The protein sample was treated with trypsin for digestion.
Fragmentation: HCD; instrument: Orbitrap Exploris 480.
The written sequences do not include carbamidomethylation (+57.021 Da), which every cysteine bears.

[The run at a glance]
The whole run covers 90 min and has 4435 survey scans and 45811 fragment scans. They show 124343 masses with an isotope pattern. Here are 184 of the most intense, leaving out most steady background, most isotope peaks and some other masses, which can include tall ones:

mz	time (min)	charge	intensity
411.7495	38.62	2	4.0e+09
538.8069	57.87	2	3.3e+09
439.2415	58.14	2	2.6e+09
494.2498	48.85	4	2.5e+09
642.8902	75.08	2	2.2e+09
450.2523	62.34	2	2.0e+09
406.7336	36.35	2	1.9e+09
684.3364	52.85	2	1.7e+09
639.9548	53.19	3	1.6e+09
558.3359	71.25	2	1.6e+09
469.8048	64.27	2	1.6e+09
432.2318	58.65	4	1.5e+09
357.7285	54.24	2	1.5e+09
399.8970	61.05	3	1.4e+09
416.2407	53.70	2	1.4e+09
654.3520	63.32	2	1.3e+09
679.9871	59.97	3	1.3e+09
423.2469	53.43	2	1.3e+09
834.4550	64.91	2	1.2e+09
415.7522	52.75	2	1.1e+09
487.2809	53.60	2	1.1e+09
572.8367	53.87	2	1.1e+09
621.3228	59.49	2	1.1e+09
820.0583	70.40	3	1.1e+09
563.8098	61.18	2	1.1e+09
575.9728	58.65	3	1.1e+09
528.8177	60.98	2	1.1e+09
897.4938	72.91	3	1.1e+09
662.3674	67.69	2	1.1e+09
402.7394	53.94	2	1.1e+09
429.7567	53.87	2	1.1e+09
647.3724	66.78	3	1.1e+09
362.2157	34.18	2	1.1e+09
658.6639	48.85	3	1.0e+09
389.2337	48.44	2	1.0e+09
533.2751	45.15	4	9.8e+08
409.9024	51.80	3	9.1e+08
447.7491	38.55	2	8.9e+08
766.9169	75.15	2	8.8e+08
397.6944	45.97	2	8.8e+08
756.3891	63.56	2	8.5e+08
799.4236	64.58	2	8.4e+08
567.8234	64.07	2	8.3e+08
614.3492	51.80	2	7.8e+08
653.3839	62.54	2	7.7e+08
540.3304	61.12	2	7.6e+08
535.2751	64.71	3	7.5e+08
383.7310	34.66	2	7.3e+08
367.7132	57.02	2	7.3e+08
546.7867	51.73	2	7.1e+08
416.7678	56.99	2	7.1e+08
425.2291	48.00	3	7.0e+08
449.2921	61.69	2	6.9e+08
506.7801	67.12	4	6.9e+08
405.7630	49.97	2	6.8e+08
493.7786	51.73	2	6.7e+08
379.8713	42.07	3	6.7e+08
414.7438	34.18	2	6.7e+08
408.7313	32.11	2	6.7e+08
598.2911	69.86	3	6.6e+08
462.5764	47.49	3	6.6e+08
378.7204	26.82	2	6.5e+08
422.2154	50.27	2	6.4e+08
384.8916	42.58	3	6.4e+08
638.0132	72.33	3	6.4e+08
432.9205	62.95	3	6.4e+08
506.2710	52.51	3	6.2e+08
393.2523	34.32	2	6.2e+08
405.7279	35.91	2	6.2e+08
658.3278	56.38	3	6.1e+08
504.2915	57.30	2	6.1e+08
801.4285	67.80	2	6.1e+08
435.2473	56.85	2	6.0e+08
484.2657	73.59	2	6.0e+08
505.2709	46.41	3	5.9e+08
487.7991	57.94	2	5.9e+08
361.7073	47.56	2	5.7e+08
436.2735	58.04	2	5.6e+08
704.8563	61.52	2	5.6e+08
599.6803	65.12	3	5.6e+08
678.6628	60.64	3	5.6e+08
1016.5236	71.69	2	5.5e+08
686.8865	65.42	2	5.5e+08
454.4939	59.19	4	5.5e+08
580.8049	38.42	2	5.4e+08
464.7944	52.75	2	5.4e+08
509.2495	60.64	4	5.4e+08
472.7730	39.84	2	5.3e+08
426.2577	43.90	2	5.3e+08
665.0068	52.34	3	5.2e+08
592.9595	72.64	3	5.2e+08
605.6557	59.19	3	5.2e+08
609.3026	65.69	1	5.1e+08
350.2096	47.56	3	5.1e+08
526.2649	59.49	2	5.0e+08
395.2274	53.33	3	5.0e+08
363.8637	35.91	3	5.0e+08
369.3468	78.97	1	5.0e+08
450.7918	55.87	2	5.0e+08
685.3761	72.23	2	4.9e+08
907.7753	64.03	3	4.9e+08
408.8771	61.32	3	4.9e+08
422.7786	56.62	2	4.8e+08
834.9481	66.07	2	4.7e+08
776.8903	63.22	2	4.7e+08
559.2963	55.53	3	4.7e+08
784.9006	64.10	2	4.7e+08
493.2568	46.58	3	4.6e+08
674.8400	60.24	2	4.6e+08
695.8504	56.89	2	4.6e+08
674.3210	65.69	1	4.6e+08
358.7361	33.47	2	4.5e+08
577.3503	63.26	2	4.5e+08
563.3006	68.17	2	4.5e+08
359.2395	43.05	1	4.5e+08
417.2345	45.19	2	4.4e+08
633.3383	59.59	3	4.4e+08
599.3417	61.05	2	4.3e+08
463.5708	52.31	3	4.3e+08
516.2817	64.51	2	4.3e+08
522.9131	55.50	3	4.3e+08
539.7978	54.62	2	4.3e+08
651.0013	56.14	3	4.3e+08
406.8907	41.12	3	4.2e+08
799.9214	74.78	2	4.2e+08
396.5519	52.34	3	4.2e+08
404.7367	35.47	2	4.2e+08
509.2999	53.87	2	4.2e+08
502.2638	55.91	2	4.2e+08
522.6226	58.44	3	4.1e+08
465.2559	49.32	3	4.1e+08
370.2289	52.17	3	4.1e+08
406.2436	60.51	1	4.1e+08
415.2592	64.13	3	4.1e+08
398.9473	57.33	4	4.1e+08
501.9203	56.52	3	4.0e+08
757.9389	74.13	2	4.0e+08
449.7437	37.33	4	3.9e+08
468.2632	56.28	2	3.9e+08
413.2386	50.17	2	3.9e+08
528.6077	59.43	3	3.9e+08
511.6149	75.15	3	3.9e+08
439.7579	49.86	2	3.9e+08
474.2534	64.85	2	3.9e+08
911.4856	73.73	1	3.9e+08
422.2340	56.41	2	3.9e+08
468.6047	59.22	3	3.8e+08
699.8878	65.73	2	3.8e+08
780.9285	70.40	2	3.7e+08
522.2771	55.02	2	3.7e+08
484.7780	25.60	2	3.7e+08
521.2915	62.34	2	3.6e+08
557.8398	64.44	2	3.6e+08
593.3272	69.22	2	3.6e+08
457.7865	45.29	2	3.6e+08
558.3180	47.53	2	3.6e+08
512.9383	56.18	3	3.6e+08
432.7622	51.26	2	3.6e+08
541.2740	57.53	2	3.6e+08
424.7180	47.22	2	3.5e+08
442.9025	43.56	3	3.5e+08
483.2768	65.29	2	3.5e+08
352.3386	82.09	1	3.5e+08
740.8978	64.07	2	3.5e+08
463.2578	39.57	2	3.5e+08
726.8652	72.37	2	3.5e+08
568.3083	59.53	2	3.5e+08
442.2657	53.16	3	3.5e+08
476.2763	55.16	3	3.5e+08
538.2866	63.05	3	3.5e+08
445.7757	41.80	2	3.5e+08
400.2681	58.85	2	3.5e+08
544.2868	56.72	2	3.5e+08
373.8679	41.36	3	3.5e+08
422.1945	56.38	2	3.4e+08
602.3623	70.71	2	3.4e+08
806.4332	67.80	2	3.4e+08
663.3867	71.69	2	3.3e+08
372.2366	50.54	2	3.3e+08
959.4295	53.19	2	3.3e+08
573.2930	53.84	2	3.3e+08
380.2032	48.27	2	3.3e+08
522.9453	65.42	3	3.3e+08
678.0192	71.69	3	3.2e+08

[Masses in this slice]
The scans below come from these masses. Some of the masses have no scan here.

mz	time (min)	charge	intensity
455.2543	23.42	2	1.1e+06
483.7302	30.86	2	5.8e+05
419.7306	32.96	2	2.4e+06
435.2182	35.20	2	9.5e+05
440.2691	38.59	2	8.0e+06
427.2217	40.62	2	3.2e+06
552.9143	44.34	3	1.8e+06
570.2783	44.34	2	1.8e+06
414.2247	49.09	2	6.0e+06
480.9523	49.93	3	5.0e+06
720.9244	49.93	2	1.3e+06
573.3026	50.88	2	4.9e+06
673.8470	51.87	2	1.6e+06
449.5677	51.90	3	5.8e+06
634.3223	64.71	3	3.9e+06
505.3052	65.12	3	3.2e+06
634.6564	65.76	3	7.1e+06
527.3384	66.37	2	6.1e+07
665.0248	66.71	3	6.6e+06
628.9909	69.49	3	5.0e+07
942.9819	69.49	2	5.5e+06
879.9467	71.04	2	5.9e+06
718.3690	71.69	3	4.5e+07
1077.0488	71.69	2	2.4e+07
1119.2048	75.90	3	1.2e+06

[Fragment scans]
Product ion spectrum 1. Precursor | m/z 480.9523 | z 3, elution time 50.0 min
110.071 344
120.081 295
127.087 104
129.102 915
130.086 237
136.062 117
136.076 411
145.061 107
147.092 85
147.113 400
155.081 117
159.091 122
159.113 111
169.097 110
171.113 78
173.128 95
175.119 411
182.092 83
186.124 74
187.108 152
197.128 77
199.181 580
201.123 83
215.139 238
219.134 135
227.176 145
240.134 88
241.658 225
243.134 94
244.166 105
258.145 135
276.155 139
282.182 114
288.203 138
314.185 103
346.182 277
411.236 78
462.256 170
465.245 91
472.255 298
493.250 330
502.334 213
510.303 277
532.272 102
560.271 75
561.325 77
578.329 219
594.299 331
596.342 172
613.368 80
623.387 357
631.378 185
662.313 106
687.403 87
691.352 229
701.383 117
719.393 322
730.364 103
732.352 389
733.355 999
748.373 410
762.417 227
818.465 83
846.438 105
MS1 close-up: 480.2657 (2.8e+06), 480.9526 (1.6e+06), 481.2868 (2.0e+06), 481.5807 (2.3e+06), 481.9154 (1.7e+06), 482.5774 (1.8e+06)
Interpretation: KGQPVLVGTVSVEK 99%
Peak annotations: 129.102 -> y1-H2O, 147.113 -> y1, 623.387 -> b6, 719.393 -> y7, 510.303 -> b5, 130.086 -> y1-NH3, 462.256 -> y4, 276.155 -> y2, 258.145 -> y2-H2O, 701.383 -> y7-H2O, 169.097 -> b2-NH3, 314.185 -> b3, 818.465 -> y8, 411.236 -> b4, 561.325 -> y5, 186.124 -> b2

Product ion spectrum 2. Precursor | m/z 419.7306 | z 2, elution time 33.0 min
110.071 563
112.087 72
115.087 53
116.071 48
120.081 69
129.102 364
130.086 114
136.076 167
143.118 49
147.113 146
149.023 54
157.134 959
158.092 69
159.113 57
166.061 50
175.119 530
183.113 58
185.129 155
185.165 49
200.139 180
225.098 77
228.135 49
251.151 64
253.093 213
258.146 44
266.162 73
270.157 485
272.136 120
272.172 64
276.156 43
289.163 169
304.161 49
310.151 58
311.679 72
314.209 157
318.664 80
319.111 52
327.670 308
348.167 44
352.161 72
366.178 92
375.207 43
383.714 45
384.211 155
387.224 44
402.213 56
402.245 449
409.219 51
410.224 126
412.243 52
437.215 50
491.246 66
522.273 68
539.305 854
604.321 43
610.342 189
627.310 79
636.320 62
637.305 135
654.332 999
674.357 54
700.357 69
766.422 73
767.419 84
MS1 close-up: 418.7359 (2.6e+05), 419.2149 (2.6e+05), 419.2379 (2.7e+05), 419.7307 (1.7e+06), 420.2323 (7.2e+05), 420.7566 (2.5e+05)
Interpretation: AIDHLNR 99%
Peak annotations: 654.332 -> y5, 157.134 -> a2, 539.305 -> y4, 110.071 -> imm H, 175.119 -> y1, 270.157 -> y4²⁺, 402.245 -> y3, 327.670 -> y5²⁺, 253.093 -> internal DH, 200.139 -> internal LN-CO, 289.163 -> y2, 384.211 -> y6²⁺, 185.129 -> b2, 637.305 -> y5-NH3, 272.136 -> y2-NH3, 366.178 -> internal IDH, 767.419 -> y6, 318.664 -> y5-H2O²⁺, 225.098 -> internal DH-CO, 112.087 -> imm R-NH3, 158.092 -> y1-NH3, 522.273 -> y4-NH3, 251.151 -> internal HL, 636.320 -> y5-H2O, 409.219 -> a4, 437.215 -> b4, 228.135 -> internal LN, 375.207 -> y6-H2O²⁺

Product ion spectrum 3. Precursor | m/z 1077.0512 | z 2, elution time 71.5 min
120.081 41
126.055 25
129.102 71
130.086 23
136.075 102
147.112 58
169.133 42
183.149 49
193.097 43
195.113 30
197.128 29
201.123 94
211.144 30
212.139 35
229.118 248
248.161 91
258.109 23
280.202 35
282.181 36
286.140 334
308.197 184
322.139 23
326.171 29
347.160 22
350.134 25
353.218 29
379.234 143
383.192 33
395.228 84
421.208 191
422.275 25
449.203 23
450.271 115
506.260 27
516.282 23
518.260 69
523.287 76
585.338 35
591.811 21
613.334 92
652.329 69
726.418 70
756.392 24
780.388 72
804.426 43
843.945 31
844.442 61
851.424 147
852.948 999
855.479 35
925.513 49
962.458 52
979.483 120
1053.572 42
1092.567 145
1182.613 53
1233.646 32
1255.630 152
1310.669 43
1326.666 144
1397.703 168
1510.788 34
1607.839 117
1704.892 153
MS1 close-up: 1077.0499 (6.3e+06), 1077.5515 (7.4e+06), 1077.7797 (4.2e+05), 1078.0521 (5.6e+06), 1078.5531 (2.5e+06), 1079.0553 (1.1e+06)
Interpretation: VEGYPPIAAYLQAQEQFTK 99%
Peak annotations: 852.948 -> y15²⁺, 286.140 -> b3, 229.118 -> b2, 421.208 -> a4, 308.197 -> internal PPI, 1397.703 -> y12, 1704.892 -> y15, 1255.630 -> y10, 851.424 -> y7, 1092.567 -> y9, 1326.666 -> y11, 379.234 -> internal PPIA, 979.483 -> y8, 1607.839 -> y14, 450.271 -> internal PPIAA, 136.075 -> imm Y, 201.123 -> a2, 613.334 -> internal PPIAAY, 248.161 -> y2, 395.228 -> y3, 523.287 -> y4, 780.388 -> y6, 129.102 -> y1-H2O, 652.329 -> y5, 844.442 -> y15-NH3²⁺, 147.112 -> y1, 962.458 -> y8-NH3, 183.149 -> internal PI-CO, 804.426 -> y14²⁺, 120.081 -> imm F, 282.181 -> internal PIA, 1510.788 -> y13, 843.945 -> y15-H2O²⁺, 195.113 -> internal PP, 211.144 -> internal PI, 353.218 -> internal PIAA, 506.260 -> y4-NH3, 350.134 -> internal EGY, 756.392 -> b7, 449.203 -> b4, 258.109 -> internal QE, 130.086 -> y1-NH3, 516.282 -> internal PIAAY

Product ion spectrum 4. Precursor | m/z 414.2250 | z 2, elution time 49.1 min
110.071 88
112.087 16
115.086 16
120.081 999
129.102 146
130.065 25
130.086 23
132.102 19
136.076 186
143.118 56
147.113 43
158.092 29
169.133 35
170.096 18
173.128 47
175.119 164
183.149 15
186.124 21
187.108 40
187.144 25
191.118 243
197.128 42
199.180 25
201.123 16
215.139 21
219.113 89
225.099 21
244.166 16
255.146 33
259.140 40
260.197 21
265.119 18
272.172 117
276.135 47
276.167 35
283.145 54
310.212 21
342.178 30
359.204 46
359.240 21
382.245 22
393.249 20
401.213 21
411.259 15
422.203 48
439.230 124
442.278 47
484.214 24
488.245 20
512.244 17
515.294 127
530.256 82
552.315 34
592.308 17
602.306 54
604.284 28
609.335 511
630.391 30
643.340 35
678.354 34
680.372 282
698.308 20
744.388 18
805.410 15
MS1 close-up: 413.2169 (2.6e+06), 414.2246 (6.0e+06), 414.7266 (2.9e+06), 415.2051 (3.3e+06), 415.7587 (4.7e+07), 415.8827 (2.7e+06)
Interpretation: FAGIYTR 99%
Peak annotations: 120.081 -> imm F, 609.335 -> y5, 680.372 -> y6, 191.118 -> a2, 136.076 -> imm Y, 175.119 -> y1, 439.230 -> y3, 219.113 -> b2, 422.203 -> y3-NH3, 276.135 -> b3, 259.140 -> y2-NH3, 276.167 -> y2, 552.315 -> y4, 158.092 -> y1-NH3, 265.119 -> internal YT, 592.308 -> y5-NH3, 112.087 -> imm R-NH3
Further peaks fit a co-eluting peptide: GKPVLTIEEPR (3+), giving 186.124 -> b2, 272.172 -> y2, 382.245 -> b4, 401.213 -> y3, 530.256 -> y4, 643.340 -> y5, 744.388 -> y6

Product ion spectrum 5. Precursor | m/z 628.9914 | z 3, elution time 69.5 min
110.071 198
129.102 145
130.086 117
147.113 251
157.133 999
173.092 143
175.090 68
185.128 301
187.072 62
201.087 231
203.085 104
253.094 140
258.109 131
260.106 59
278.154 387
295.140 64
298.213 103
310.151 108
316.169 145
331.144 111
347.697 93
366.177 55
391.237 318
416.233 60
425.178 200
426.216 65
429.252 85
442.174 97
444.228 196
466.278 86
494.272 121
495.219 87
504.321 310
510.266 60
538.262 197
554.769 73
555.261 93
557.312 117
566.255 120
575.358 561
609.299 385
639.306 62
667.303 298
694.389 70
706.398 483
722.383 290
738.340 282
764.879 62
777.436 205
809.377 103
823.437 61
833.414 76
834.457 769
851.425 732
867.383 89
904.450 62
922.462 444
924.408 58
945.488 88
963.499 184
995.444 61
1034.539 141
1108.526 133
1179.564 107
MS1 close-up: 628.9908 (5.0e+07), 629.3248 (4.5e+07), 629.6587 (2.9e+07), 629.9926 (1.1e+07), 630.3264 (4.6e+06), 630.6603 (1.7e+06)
Interpretation: AITAHDLEAEGAMALLMK 99%
Peak annotations: 157.133 -> a2, 834.457 -> y8, 851.425 -> b8, 575.358 -> y5, 706.398 -> y6, 922.462 -> b9, 278.154 -> y2, 609.299 -> b6, 391.237 -> y3, 504.321 -> y4, 185.128 -> b2, 722.383 -> b7, 147.113 -> y1, 201.087 -> internal EA, 777.436 -> y7, 425.178 -> internal TAHD, 110.071 -> imm H, 963.499 -> y9, 316.169 -> internal MAL, 129.102 -> y1-H2O, 173.092 -> internal TA, 1034.539 -> y10, 253.094 -> internal HD, 1108.526 -> b11, 258.109 -> internal AEG, 494.272 -> b5, 130.086 -> y1-NH3, 331.144 -> internal GAMA, 310.151 -> internal TAH, 1179.564 -> b12, 203.085 -> internal AM, 298.213 -> internal ALL, 945.488 -> y9-H2O, 495.219 -> internal HDLE, 466.278 -> a5, 429.252 -> internal MALL, 833.414 -> b8-H2O, 554.769 -> b11²⁺, 694.389 -> a7, 175.090 -> internal AM-CO, 426.216 -> b8²⁺, 904.450 -> b9-H2O, 764.879 -> y14²⁺, 187.072 -> internal EG, 260.106 -> internal GAM, 366.177 -> internal HDL

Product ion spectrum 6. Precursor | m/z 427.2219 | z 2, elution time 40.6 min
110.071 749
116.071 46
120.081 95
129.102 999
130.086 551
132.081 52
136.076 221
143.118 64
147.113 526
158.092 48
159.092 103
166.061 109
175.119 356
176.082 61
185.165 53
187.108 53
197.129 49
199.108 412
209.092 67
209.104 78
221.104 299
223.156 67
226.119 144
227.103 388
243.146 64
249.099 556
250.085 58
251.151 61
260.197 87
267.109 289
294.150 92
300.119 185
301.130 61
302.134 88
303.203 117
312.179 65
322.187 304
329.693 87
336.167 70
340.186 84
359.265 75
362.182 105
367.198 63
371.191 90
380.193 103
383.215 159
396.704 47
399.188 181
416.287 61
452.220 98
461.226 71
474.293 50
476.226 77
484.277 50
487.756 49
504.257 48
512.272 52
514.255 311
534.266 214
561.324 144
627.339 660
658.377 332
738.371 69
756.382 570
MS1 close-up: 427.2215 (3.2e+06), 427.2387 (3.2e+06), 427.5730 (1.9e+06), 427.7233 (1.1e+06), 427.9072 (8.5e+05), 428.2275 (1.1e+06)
Interpretation: PELMAHR 99%
Peak annotations: 110.071 -> imm H, 627.339 -> y5, 756.382 -> y6, 199.108 -> a2, 227.103 -> b2, 175.119 -> y1, 514.255 -> y4, 383.215 -> y3, 340.186 -> b3, 738.371 -> y6-H2O, 209.092 -> b2-H2O, 312.179 -> y2, 158.092 -> y1-NH3

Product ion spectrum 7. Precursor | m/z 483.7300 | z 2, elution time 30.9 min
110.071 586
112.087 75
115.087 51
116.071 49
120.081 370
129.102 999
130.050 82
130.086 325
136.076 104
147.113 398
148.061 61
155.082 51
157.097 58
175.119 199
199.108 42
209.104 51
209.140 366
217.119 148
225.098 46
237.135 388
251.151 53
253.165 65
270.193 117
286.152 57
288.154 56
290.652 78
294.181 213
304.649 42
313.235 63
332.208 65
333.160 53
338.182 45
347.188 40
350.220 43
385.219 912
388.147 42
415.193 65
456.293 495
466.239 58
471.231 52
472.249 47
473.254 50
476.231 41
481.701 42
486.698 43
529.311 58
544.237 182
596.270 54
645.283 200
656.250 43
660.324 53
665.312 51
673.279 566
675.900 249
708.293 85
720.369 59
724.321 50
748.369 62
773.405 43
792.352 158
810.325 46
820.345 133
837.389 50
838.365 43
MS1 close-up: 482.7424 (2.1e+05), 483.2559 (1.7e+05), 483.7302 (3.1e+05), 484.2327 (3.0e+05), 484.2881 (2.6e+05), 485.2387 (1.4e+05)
Interpretation: REEEEFK 95%
Peak annotations: 129.102 -> y1-H2O, 673.279 -> b5, 147.113 -> y1, 120.081 -> imm F, 130.086 -> y1-NH3, 294.181 -> y2, 645.283 -> a5, 544.237 -> b4, 792.352 -> a6, 820.345 -> b6, 112.087 -> imm R-NH3, 415.193 -> b3, 286.152 -> b2, 656.250 -> b5-NH3

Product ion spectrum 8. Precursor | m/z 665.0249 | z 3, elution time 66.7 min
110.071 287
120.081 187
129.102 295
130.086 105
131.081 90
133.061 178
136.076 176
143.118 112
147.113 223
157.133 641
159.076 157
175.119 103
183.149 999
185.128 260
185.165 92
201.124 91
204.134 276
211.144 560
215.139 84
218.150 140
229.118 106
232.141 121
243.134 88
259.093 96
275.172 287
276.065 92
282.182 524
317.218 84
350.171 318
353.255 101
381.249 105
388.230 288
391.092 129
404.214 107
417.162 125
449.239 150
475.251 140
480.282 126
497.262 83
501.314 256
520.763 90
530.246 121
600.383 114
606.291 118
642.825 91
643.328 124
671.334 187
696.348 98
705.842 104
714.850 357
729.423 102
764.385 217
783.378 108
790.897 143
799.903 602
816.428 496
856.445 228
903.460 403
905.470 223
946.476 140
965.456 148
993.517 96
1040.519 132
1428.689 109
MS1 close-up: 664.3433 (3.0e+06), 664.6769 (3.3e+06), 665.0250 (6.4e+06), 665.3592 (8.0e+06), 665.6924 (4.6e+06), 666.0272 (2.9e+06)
Interpretation: ALPLAVSGPFHSPLMAEAGK 99%
Peak annotations: 183.149 -> internal LP-CO, 157.133 -> a2, 799.903 -> y16²⁺, 211.144 -> internal LP, 282.182 -> b3, 816.428 -> y8, 903.460 -> y9, 714.850 -> y14²⁺, 129.102 -> y1-H2O, 110.071 -> imm H, 275.172 -> y3, 204.134 -> y2, 185.128 -> b2, 856.445 -> y17²⁺, 147.113 -> y1, 764.385 -> y15²⁺, 120.081 -> imm F, 671.334 -> y13²⁺, 790.897 -> y16-H2O²⁺, 475.251 -> y5, 1040.519 -> y10, 606.291 -> y6, 1428.689 -> y14, 404.214 -> y4, 130.086 -> y1-NH3, 381.249 -> internal PLAV, 705.842 -> y14-H2O²⁺, 642.825 -> y12²⁺, 520.763 -> y10²⁺
Further peaks fit a co-eluting peptide: SAEEIILTSTGCEVLGVGR (3+), giving 159.076 -> b2, 175.119 -> y1, 232.141 -> y2, 388.230 -> y4, 417.162 -> b4, 501.314 -> y5, 530.246 -> b5, 600.383 -> y6, 643.328 -> b6, 729.423 -> y7, 946.476 -> y9

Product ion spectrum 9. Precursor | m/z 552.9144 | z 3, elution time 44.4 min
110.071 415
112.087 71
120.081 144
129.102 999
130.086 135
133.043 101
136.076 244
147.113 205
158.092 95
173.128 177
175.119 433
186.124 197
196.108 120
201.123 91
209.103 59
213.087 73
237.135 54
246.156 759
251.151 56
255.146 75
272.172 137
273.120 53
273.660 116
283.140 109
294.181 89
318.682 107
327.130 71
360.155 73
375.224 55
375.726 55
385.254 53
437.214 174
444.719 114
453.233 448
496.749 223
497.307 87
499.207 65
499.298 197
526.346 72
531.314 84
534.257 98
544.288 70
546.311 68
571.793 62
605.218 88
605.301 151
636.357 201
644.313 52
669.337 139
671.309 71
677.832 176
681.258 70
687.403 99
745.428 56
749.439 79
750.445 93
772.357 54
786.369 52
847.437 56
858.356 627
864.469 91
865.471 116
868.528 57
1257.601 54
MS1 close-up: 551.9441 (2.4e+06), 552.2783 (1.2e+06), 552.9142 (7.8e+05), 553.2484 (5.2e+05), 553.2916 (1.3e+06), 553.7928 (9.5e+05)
Interpretation: AHDENNECGVGDIVK 90%
Peak annotations: 129.102 -> y1-H2O, 110.071 -> imm H, 147.113 -> y1, 130.086 -> y1-NH3, 133.043 -> imm C(cam), 687.403 -> y7, 531.314 -> y5, 681.258 -> b6, 209.103 -> b2, 847.437 -> y8

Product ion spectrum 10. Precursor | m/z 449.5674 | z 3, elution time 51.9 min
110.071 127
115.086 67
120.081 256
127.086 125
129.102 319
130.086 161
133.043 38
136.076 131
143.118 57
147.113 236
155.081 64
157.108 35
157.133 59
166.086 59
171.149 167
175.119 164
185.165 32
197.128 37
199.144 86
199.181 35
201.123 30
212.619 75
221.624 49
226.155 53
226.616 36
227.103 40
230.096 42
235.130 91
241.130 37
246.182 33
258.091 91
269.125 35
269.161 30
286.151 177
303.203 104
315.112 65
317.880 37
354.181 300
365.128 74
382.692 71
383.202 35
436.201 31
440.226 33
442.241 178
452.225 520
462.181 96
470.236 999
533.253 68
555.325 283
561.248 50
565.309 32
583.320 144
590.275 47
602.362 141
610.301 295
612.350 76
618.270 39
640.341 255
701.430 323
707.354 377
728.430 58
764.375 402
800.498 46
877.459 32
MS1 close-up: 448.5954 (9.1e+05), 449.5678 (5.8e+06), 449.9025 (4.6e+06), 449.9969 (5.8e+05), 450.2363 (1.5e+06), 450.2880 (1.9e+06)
Interpretation: REPSLGPCFGVK 99%
Peak annotations: 470.236 -> b4, 452.225 -> b4-H2O, 764.375 -> y7, 707.354 -> y6, 129.102 -> y1-H2O, 354.181 -> y6²⁺, 610.301 -> y5, 555.325 -> a5, 120.081 -> imm F, 640.341 -> b6, 147.113 -> y1, 442.241 -> a4, 286.151 -> b2, 130.086 -> y1-NH3, 583.320 -> b5, 127.086 -> internal GP-CO, 303.203 -> y3, 462.181 -> internal GPCF, 258.091 -> internal PC, 612.350 -> a6, 365.128 -> internal CFG, 382.692 -> y7²⁺, 315.112 -> internal GPC, 155.081 -> internal GP, 561.248 -> internal PCFGV, 230.096 -> internal PC-CO, 227.103 -> internal EP, 133.043 -> imm C(cam), 226.616 -> b4-H2O²⁺, 269.125 -> b2-NH3, 383.202 -> b3, 246.182 -> y2, 565.309 -> b5-H2O, 877.459 -> y8, 201.123 -> internal SL

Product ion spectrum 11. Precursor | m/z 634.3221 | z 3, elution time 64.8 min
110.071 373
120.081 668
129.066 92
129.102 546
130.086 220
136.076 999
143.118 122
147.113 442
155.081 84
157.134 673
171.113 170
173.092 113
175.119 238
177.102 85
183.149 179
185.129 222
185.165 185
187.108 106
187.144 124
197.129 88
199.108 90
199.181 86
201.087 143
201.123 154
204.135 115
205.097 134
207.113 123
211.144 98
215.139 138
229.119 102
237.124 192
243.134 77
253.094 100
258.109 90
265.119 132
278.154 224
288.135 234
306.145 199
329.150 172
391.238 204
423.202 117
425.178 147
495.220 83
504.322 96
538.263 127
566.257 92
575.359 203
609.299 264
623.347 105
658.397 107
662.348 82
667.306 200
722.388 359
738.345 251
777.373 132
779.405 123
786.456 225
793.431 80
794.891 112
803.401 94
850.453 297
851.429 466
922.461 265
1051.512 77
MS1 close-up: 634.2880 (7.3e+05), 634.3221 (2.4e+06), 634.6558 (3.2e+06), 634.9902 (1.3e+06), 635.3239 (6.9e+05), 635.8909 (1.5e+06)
Against scan 5, this peptide measures about 15.99 Da heavier. Shared peaks include that scan's b7, b8, b9, y1, y2, y3, y4 and y5. Shifted by that mass: that scan's y7 to 793.431, y8 to 850.453.
Interpretation: AITAHDLEAEGAM[+15.9949]ALLMK 99%
Peak annotations: 157.134 -> a2, 129.102 -> y1-H2O, 851.429 -> b8, 147.113 -> y1, 110.071 -> imm H, 722.388 -> b7, 850.453 -> y8, 922.461 -> b9, 609.299 -> b6, 786.456 -> y8-CH4SO, 278.154 -> y2, 185.129 -> b2, 130.086 -> y1-NH3, 391.238 -> y3, 575.359 -> y5, 425.178 -> internal TAHD, 658.397 -> y6-CH4SO, 504.322 -> y4, 803.401 -> b16-H2O²⁺, 258.109 -> internal AEG, 495.220 -> internal HDLE, 793.431 -> y7, 1051.512 -> b10

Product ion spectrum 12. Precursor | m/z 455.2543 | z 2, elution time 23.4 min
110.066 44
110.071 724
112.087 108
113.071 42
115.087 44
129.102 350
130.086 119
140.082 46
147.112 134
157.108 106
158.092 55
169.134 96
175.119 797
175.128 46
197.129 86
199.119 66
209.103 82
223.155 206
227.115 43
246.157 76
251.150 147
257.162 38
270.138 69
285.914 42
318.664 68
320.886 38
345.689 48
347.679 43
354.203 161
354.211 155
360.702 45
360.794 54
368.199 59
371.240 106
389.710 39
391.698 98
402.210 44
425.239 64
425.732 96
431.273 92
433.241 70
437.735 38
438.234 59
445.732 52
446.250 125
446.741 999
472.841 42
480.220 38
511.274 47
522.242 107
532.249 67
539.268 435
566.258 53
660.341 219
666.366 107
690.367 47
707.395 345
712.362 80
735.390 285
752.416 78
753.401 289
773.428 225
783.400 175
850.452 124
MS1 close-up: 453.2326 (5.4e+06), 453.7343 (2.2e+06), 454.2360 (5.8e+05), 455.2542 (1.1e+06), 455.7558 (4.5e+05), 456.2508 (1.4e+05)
Interpretation: RSTGHPVR 99%
Peak annotations: 446.741 -> precursor-NH3²⁺, 175.119 -> y1, 110.071 -> imm H, 539.268 -> b5, 707.395 -> a7, 753.401 -> y7, 735.390 -> b7, 354.211 -> y3-NH3, 446.250 -> precursor-H2O²⁺, 112.087 -> imm R-NH3, 522.242 -> b5-NH3, 666.366 -> y6, 371.240 -> y3, 157.108 -> y1-H2O, 169.134 -> internal PV-CO, 197.129 -> internal PV, 270.138 -> b5²⁺, 318.664 -> b6²⁺, 368.199 -> b7²⁺, 158.092 -> y1-NH3, 511.274 -> a5, 402.210 -> b4, 227.115 -> b2-NH3, 257.162 -> y2-NH3

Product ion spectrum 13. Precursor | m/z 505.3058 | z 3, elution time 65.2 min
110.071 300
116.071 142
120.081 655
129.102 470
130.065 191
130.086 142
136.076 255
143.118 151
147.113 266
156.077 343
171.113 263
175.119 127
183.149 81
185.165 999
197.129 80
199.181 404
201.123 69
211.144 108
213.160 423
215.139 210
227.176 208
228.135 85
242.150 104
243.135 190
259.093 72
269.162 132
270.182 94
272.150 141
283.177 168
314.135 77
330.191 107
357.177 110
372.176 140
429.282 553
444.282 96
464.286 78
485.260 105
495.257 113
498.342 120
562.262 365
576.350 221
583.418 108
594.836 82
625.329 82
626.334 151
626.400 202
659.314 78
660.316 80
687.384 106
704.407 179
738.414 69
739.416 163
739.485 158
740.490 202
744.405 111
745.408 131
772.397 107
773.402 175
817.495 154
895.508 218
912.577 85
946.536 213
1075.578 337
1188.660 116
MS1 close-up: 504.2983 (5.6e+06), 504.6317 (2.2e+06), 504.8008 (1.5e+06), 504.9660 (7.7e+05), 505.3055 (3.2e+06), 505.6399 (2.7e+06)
Interpretation: IVILEEIQFPGKK 99%
Peak annotations: 185.165 -> a2, 120.081 -> imm F, 429.282 -> y4, 129.102 -> y1-H2O, 213.160 -> b2, 1075.578 -> y9, 147.113 -> y1, 576.350 -> y5, 946.536 -> y8, 704.407 -> y6, 283.177 -> internal PGK, 817.495 -> y7, 130.086 -> y1-NH3, 372.176 -> internal LEE, 1188.660 -> y10, 687.384 -> y6-NH3, 485.260 -> internal ILEE, 594.836 -> y10²⁺

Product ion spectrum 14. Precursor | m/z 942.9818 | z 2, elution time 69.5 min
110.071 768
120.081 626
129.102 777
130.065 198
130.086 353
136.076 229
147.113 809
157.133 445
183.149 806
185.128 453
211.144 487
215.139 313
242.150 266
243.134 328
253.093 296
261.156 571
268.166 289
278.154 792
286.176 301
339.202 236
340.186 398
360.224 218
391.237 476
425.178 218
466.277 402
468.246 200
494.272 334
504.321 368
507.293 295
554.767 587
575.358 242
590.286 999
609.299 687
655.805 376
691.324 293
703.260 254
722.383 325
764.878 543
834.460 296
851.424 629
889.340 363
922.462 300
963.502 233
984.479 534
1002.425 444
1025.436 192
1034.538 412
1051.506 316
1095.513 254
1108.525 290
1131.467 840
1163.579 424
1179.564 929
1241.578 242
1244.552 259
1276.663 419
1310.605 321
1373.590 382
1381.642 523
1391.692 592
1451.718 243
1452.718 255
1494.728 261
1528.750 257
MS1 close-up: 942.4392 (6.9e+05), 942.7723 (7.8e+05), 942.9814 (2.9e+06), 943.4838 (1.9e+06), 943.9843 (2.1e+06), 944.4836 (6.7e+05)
Same neutral mass as scan 5, at another charge and at about the same time. Shared peaks include scan 5's y2, y3, y4, y5, y8, y9, y10 and y14²⁺.
Interpretation: AITAHDLEAEGAMALLMK 99%
Peak annotations: 590.286 -> b12²⁺, 1179.564 -> b12, 147.113 -> y1, 278.154 -> y2, 129.102 -> y1-H2O, 110.071 -> imm H, 609.299 -> b6, 851.424 -> b8, 1391.692 -> y13, 554.767 -> b11²⁺, 764.878 -> y14²⁺, 1381.642 -> b14, 391.237 -> y3, 185.128 -> b2, 157.133 -> a2, 1163.579 -> y11, 1276.663 -> y12, 1034.538 -> y10, 466.277 -> a5, 655.805 -> b13²⁺, 504.321 -> y4, 130.086 -> y1-NH3, 494.272 -> b5, 243.134 -> internal LE, 722.383 -> b7, 1310.605 -> b13, 1051.506 -> b10, 215.139 -> internal IT, 286.176 -> b3, 922.462 -> b9, 253.093 -> internal HD, 834.460 -> y8, 691.324 -> b14²⁺, 1108.525 -> b11, 268.166 -> b3-H2O, 1494.728 -> b15, 1528.750 -> y14, 575.358 -> y5, 339.202 -> b4-H2O, 963.502 -> y9, 425.178 -> internal TAHD
Further peaks fit a co-eluting peptide: GQYGHCWIEIEPLEQGSGFEFVNK (3+), giving 261.156 -> y2, 360.224 -> y3, 507.293 -> y4, 703.260 -> b6, 889.340 -> b7, 984.479 -> y9, 1002.425 -> b8, 1131.467 -> b9, 1241.578 -> y11, 1244.552 -> b10, 1373.590 -> b11, 1451.718 -> y13

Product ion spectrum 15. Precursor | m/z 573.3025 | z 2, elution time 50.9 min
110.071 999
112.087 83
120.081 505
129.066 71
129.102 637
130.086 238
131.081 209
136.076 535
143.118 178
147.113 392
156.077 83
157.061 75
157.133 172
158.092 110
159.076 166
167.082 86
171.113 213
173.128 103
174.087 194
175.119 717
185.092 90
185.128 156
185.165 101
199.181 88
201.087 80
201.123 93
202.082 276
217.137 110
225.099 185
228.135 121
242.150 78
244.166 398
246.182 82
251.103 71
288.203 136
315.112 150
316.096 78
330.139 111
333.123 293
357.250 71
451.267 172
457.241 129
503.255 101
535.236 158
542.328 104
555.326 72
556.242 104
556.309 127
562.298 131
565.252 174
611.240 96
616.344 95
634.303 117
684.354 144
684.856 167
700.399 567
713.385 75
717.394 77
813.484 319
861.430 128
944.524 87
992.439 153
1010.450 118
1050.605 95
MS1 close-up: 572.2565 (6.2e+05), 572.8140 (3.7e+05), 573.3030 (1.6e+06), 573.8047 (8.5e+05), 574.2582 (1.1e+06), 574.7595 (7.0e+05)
Interpretation: NSMIGTGQLPK 99%
Peak annotations: 129.102 -> y1-H2O, 700.399 -> y7, 244.166 -> y2, 147.113 -> y1, 813.484 -> y8, 333.123 -> b3, 202.082 -> b2, 130.086 -> y1-NH3, 174.087 -> a2, 315.112 -> b3-H2O, 542.328 -> y5, 944.524 -> y9, 316.096 -> b3-NH3, 357.250 -> y3

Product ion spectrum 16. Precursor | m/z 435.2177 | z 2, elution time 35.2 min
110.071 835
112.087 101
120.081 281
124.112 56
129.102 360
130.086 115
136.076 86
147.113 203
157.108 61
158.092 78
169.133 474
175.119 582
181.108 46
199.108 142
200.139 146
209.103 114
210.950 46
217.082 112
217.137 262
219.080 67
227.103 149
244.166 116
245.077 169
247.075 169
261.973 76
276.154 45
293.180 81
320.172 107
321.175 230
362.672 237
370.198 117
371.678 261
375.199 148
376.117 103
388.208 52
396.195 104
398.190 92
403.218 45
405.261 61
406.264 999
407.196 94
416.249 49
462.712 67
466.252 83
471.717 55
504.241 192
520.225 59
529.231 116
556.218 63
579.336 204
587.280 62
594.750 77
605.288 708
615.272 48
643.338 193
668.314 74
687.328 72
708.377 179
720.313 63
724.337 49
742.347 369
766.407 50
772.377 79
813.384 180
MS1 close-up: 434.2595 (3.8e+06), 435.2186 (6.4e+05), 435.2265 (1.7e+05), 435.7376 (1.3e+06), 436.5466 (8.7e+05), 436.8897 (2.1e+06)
Interpretation: PELM[+15.9949]AHR 35%
Peak annotations: 110.071 -> imm H, 175.119 -> y1, 579.336 -> y5-CH4SO, 643.338 -> y5, 708.377 -> y6-CH4SO, 227.103 -> b2, 199.108 -> a2, 112.087 -> imm R-NH3, 466.252 -> y4-CH4SO, 772.377 -> y6, 158.092 -> y1-NH3, 157.108 -> y1-H2O, 403.218 -> precursor-CH4SO²⁺

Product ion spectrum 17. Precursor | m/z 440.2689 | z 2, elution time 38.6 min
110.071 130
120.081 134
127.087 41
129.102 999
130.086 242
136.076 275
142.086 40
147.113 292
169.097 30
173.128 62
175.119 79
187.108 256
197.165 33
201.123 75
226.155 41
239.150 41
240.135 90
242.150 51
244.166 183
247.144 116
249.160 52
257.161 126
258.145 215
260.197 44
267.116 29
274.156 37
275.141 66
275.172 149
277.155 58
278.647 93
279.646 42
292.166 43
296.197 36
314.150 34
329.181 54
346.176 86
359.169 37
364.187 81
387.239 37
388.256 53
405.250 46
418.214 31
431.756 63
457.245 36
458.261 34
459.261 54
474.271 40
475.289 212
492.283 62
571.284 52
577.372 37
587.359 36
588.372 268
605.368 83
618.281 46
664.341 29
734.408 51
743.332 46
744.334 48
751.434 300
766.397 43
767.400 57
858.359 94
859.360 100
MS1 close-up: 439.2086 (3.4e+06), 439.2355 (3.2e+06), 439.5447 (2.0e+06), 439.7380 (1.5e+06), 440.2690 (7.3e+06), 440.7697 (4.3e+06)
Interpretation: KYISIQK 99%
Peak annotations: 129.102 -> y1-H2O, 751.434 -> y6, 147.113 -> y1, 136.076 -> imm Y, 588.372 -> y5, 130.086 -> y1-NH3, 258.145 -> y2-NH3, 475.289 -> y4, 275.172 -> y2, 257.161 -> y2-H2O, 346.176 -> internal YIS-H2O, 605.368 -> b5, 364.187 -> internal YIS, 201.123 -> internal IS, 275.141 -> b2-NH3, 431.756 -> precursor-NH3²⁺, 173.128 -> internal IS-CO, 492.283 -> b4, 277.155 -> internal YI, 329.181 -> internal SIQ, 388.256 -> y3, 249.160 -> internal YI-CO, 242.150 -> internal IQ, 734.408 -> y6-NH3, 405.250 -> b3, 292.166 -> b2, 474.271 -> b4-H2O, 387.239 -> b3-H2O, 274.156 -> b2-H2O, 577.372 -> a5, 587.359 -> b5-H2O, 458.261 -> y4-NH3

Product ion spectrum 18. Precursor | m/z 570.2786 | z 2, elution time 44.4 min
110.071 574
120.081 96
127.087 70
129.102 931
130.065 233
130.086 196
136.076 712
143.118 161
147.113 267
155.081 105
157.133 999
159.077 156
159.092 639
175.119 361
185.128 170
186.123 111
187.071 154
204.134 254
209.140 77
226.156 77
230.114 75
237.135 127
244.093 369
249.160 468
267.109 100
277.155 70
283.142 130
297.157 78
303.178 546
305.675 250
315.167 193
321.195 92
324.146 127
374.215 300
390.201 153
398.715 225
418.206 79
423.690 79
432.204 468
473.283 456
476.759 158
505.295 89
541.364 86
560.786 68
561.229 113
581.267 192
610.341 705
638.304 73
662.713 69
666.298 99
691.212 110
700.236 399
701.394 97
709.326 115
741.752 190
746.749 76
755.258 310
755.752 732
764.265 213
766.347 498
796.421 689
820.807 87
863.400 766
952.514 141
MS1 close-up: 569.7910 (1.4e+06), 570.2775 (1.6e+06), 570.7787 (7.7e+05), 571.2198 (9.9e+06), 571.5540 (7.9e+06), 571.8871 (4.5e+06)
Interpretation: YLPGQYDQR 99%
Peak annotations: 863.400 -> y7, 136.076 -> imm Y, 303.178 -> y2, 766.347 -> y6, 249.160 -> a2, 432.204 -> y7²⁺, 175.119 -> y1, 581.267 -> y4, 283.142 -> internal PGQ, 709.326 -> y5, 561.229 -> internal PGQYD, 423.690 -> y7-NH3²⁺, 418.206 -> y3, 277.155 -> b2

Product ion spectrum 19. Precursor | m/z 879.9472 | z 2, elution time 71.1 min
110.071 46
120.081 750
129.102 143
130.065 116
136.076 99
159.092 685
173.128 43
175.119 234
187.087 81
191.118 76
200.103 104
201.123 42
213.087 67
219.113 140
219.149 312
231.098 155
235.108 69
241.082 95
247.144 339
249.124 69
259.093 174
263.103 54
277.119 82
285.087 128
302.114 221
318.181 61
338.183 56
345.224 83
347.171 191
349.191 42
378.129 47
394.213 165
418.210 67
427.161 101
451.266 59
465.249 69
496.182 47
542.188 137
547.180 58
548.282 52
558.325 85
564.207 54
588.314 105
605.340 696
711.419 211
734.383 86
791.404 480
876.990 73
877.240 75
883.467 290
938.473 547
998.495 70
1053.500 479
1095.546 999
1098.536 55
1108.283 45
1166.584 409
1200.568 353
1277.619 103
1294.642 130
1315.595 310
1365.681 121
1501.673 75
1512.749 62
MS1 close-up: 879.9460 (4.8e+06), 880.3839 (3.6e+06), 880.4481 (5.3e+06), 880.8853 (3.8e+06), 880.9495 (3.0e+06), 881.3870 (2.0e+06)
Interpretation: FVFAQAPDGDFIIYR 99%
Peak annotations: 1095.546 -> y9, 120.081 -> imm F, 1166.584 -> y10, 247.144 -> b2, 219.149 -> a2, 883.467 -> y7, 175.119 -> y1, 711.419 -> y5, 347.171 -> internal FAQ, 394.213 -> b3, 1294.642 -> y11, 1365.681 -> y12, 1277.619 -> y11-NH3, 136.076 -> imm Y, 998.495 -> y8, 465.249 -> b4, 418.210 -> internal FAQA, 1512.749 -> y13, 318.181 -> internal VFA, 451.266 -> y3, 338.183 -> y2, 548.282 -> y9²⁺
Further peaks fit a co-eluting peptide: EEWDFDFGEPYGLR (2+), giving 259.093 -> b2, 345.224 -> y3, 605.340 -> y5, 734.383 -> y6, 791.404 -> y7, 938.473 -> y8, 1053.500 -> y9, 1200.568 -> y10, 1315.595 -> y11, 1501.673 -> y12

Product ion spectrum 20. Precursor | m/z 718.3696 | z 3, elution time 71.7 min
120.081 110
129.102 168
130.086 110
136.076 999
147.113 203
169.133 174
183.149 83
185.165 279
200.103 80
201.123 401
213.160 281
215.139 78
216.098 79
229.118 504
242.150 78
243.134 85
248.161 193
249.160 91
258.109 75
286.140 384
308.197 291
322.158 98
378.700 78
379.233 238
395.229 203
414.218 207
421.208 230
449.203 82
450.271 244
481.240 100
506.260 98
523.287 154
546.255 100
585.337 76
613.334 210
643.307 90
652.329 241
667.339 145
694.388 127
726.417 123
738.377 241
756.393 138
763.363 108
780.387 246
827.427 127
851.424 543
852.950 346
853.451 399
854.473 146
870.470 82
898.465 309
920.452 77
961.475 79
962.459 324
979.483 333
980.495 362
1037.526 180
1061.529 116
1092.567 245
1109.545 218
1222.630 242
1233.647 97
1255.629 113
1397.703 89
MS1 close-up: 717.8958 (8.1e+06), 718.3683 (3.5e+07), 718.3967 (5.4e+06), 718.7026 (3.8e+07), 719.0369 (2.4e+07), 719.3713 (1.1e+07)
Same neutral mass as scan 3, in a different charge state and at about the same time. Shared peaks include that scan's y5, y6, y7, y8, y9, y10, y12 and y15²⁺.
Interpretation: VEGYPPIAAYLQAQEQFTK 99%
Peak annotations: 136.076 -> imm Y, 851.424 -> y7, 229.118 -> b2, 201.123 -> a2, 853.451 -> y15²⁺+i, 286.140 -> b3, 980.495 -> y8+i, 852.950 -> y15²⁺, 979.483 -> y8, 962.459 -> y8-NH3, 898.465 -> b9, 308.197 -> internal PPI, 780.387 -> y6, 1092.567 -> y9, 450.271 -> internal PPIAA, 738.377 -> b7-H2O, 652.329 -> y5, 379.233 -> internal PPIA, 421.208 -> a4, 613.334 -> internal PPIAAY, 147.113 -> y1, 395.229 -> y3, 248.161 -> y2, 129.102 -> y1-H2O, 523.287 -> y4, 756.393 -> b7, 827.427 -> b8, 1061.529 -> b10, 1255.629 -> y10, 120.081 -> imm F, 130.086 -> y1-NH3, 763.363 -> y6-NH3, 481.240 -> y8-H2O²⁺, 546.255 -> b5, 506.260 -> y4-NH3, 643.307 -> b6, 1397.703 -> y12, 870.470 -> a9, 449.203 -> b4, 200.103 -> internal QA, 961.475 -> y8-H2O, 242.150 -> internal LQ, 258.109 -> internal QE

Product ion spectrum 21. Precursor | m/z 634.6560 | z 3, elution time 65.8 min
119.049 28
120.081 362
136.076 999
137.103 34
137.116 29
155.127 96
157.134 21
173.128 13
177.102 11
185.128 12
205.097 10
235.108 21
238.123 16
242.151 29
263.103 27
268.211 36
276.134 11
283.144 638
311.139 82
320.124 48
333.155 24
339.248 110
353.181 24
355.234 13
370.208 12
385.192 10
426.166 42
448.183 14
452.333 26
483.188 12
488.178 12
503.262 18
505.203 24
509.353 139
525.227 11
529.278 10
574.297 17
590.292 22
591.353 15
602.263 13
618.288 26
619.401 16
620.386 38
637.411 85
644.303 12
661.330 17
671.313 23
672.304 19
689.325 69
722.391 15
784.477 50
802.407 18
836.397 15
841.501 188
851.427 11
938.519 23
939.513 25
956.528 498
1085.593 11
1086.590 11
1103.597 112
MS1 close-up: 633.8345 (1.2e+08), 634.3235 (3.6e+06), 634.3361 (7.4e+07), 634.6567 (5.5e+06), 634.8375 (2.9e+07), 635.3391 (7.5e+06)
Interpretation: AITAHDLEAEGAMALLM[+15.9949]K isolated at M+1 55%
Peak annotations: 353.181 -> y6-NH3²⁺, 590.292 -> b12²⁺, 157.134 -> a2, 591.353 -> y5, 722.391 -> b7, 185.128 -> b2, 851.427 -> b8

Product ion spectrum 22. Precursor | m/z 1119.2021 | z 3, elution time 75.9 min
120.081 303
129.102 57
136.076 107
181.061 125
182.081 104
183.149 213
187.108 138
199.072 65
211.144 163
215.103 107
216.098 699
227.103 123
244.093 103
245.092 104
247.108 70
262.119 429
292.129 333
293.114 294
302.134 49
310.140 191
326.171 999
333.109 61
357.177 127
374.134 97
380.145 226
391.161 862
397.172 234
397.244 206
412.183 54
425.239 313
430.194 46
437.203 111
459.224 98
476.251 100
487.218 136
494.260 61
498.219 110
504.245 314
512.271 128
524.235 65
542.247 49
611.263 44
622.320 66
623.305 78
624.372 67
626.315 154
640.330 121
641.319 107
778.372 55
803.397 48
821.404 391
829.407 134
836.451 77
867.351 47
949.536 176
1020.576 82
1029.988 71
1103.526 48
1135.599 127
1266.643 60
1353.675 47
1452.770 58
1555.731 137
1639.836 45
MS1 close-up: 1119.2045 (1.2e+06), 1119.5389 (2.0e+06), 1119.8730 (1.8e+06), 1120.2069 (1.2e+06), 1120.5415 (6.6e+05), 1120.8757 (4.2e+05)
Interpretation: FNELPEVGDKPLIADMSSDFLSEPIDVSQY 90%
Peak annotations: 326.171 -> internal PEV, 391.161 -> b3, 216.098 -> internal SQ, 262.119 -> b2, 821.404 -> y7, 292.129 -> y2-H2O, 504.245 -> b4, 425.239 -> internal PIDV, 120.081 -> imm F, 293.114 -> y2-NH3, 397.172 -> y3, 380.145 -> y3-NH3, 183.149 -> internal LP-CO, 310.140 -> y2, 211.144 -> internal LP, 626.315 -> internal PEVGDK, 187.108 -> internal VS, 487.218 -> b4-NH3, 829.407 -> b7, 512.271 -> internal PIDVS, 357.177 -> internal NEL, 227.103 -> internal PE, 640.330 -> internal PIDVSQ, 498.219 -> internal PEVGD, 215.103 -> internal DV, 136.076 -> imm Y, 182.081 -> y1, 245.092 -> b2-NH3, 244.093 -> internal NE, 476.251 -> a4, 374.134 -> b3-NH3, 1029.988 -> b19²⁺, 1452.770 -> b13, 302.134 -> internal DVS, 1103.526 -> b20²⁺, 803.397 -> y7-H2O, 430.194 -> internal DVSQ, 611.263 -> y5

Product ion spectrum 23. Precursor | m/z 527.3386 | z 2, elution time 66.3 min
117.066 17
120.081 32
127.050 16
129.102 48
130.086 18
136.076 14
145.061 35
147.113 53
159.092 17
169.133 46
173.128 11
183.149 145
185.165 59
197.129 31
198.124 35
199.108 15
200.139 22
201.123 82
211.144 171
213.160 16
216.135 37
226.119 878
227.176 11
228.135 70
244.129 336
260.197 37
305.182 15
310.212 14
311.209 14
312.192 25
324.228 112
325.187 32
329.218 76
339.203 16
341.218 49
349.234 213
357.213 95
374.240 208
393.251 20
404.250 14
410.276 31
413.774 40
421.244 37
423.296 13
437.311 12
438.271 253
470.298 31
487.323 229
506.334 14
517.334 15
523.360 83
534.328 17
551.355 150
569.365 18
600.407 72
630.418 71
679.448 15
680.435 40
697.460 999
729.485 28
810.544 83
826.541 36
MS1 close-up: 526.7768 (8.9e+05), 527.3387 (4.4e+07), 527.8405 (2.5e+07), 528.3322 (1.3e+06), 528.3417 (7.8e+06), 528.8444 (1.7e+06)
Interpretation: GSVIPIINLK 99%
Peak annotations: 697.460 -> y6, 226.119 -> b3-H2O, 244.129 -> b3, 438.271 -> internal PIIN, 487.323 -> y4, 349.234 -> y6²⁺, 374.240 -> y3, 211.144 -> internal IP, 551.355 -> internal PIINL, 183.149 -> internal IP-CO, 324.228 -> internal IPI, 357.213 -> b4, 810.544 -> y7, 329.218 -> a4, 600.407 -> y5, 228.135 -> internal IN, 185.165 -> internal VI-CO, 147.113 -> y1, 341.218 -> internal IIN, 129.102 -> y1-H2O, 680.435 -> b7, 260.197 -> y2, 216.135 -> a3, 145.061 -> b2, 470.298 -> y4-NH3, 200.139 -> internal IN-CO, 130.086 -> y1-NH3, 117.066 -> a2, 339.203 -> b4-H2O, 213.160 -> internal VI, 127.050 -> b2-H2O, 310.212 -> internal VIP, 423.296 -> internal VIPI, 437.311 -> internal IPII, 227.176 -> internal II

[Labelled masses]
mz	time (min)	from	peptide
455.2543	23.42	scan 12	RSTGHPVR
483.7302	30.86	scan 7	REEEEFK
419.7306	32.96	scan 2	AIDHLNR
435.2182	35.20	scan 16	PELM[+15.9949]AHR (only a guess)
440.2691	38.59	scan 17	KYISIQK
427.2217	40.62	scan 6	PELMAHR
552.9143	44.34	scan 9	AHDENNECGVGDIVK
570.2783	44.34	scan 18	YLPGQYDQR
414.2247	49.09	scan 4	FAGIYTR
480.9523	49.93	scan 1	KGQPVLVGTVSVEK
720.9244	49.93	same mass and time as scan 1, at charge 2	KGQPVLVGTVSVEK
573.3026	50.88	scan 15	NSMIGTGQLPK
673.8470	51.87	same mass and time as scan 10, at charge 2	REPSLGPCFGVK
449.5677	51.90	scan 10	REPSLGPCFGVK
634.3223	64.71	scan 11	AITAHDLEAEGAM[+15.9949]ALLMK
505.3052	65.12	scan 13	IVILEEIQFPGKK
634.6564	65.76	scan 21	AITAHDLEAEGAMALLM[+15.9949]K isolated at M+1 (uncertain)
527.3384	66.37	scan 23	GSVIPIINLK
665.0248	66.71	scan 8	ALPLAVSGPFHSPLMAEAGK
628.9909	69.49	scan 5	AITAHDLEAEGAMALLMK
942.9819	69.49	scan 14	AITAHDLEAEGAMALLMK
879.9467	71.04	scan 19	FVFAQAPDGDFIIYR
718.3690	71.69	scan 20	VEGYPPIAAYLQAQEQFTK
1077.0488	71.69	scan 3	VEGYPPIAAYLQAQEQFTK
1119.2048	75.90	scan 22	FNELPEVGDKPLIADMSSDFLSEPIDVSQY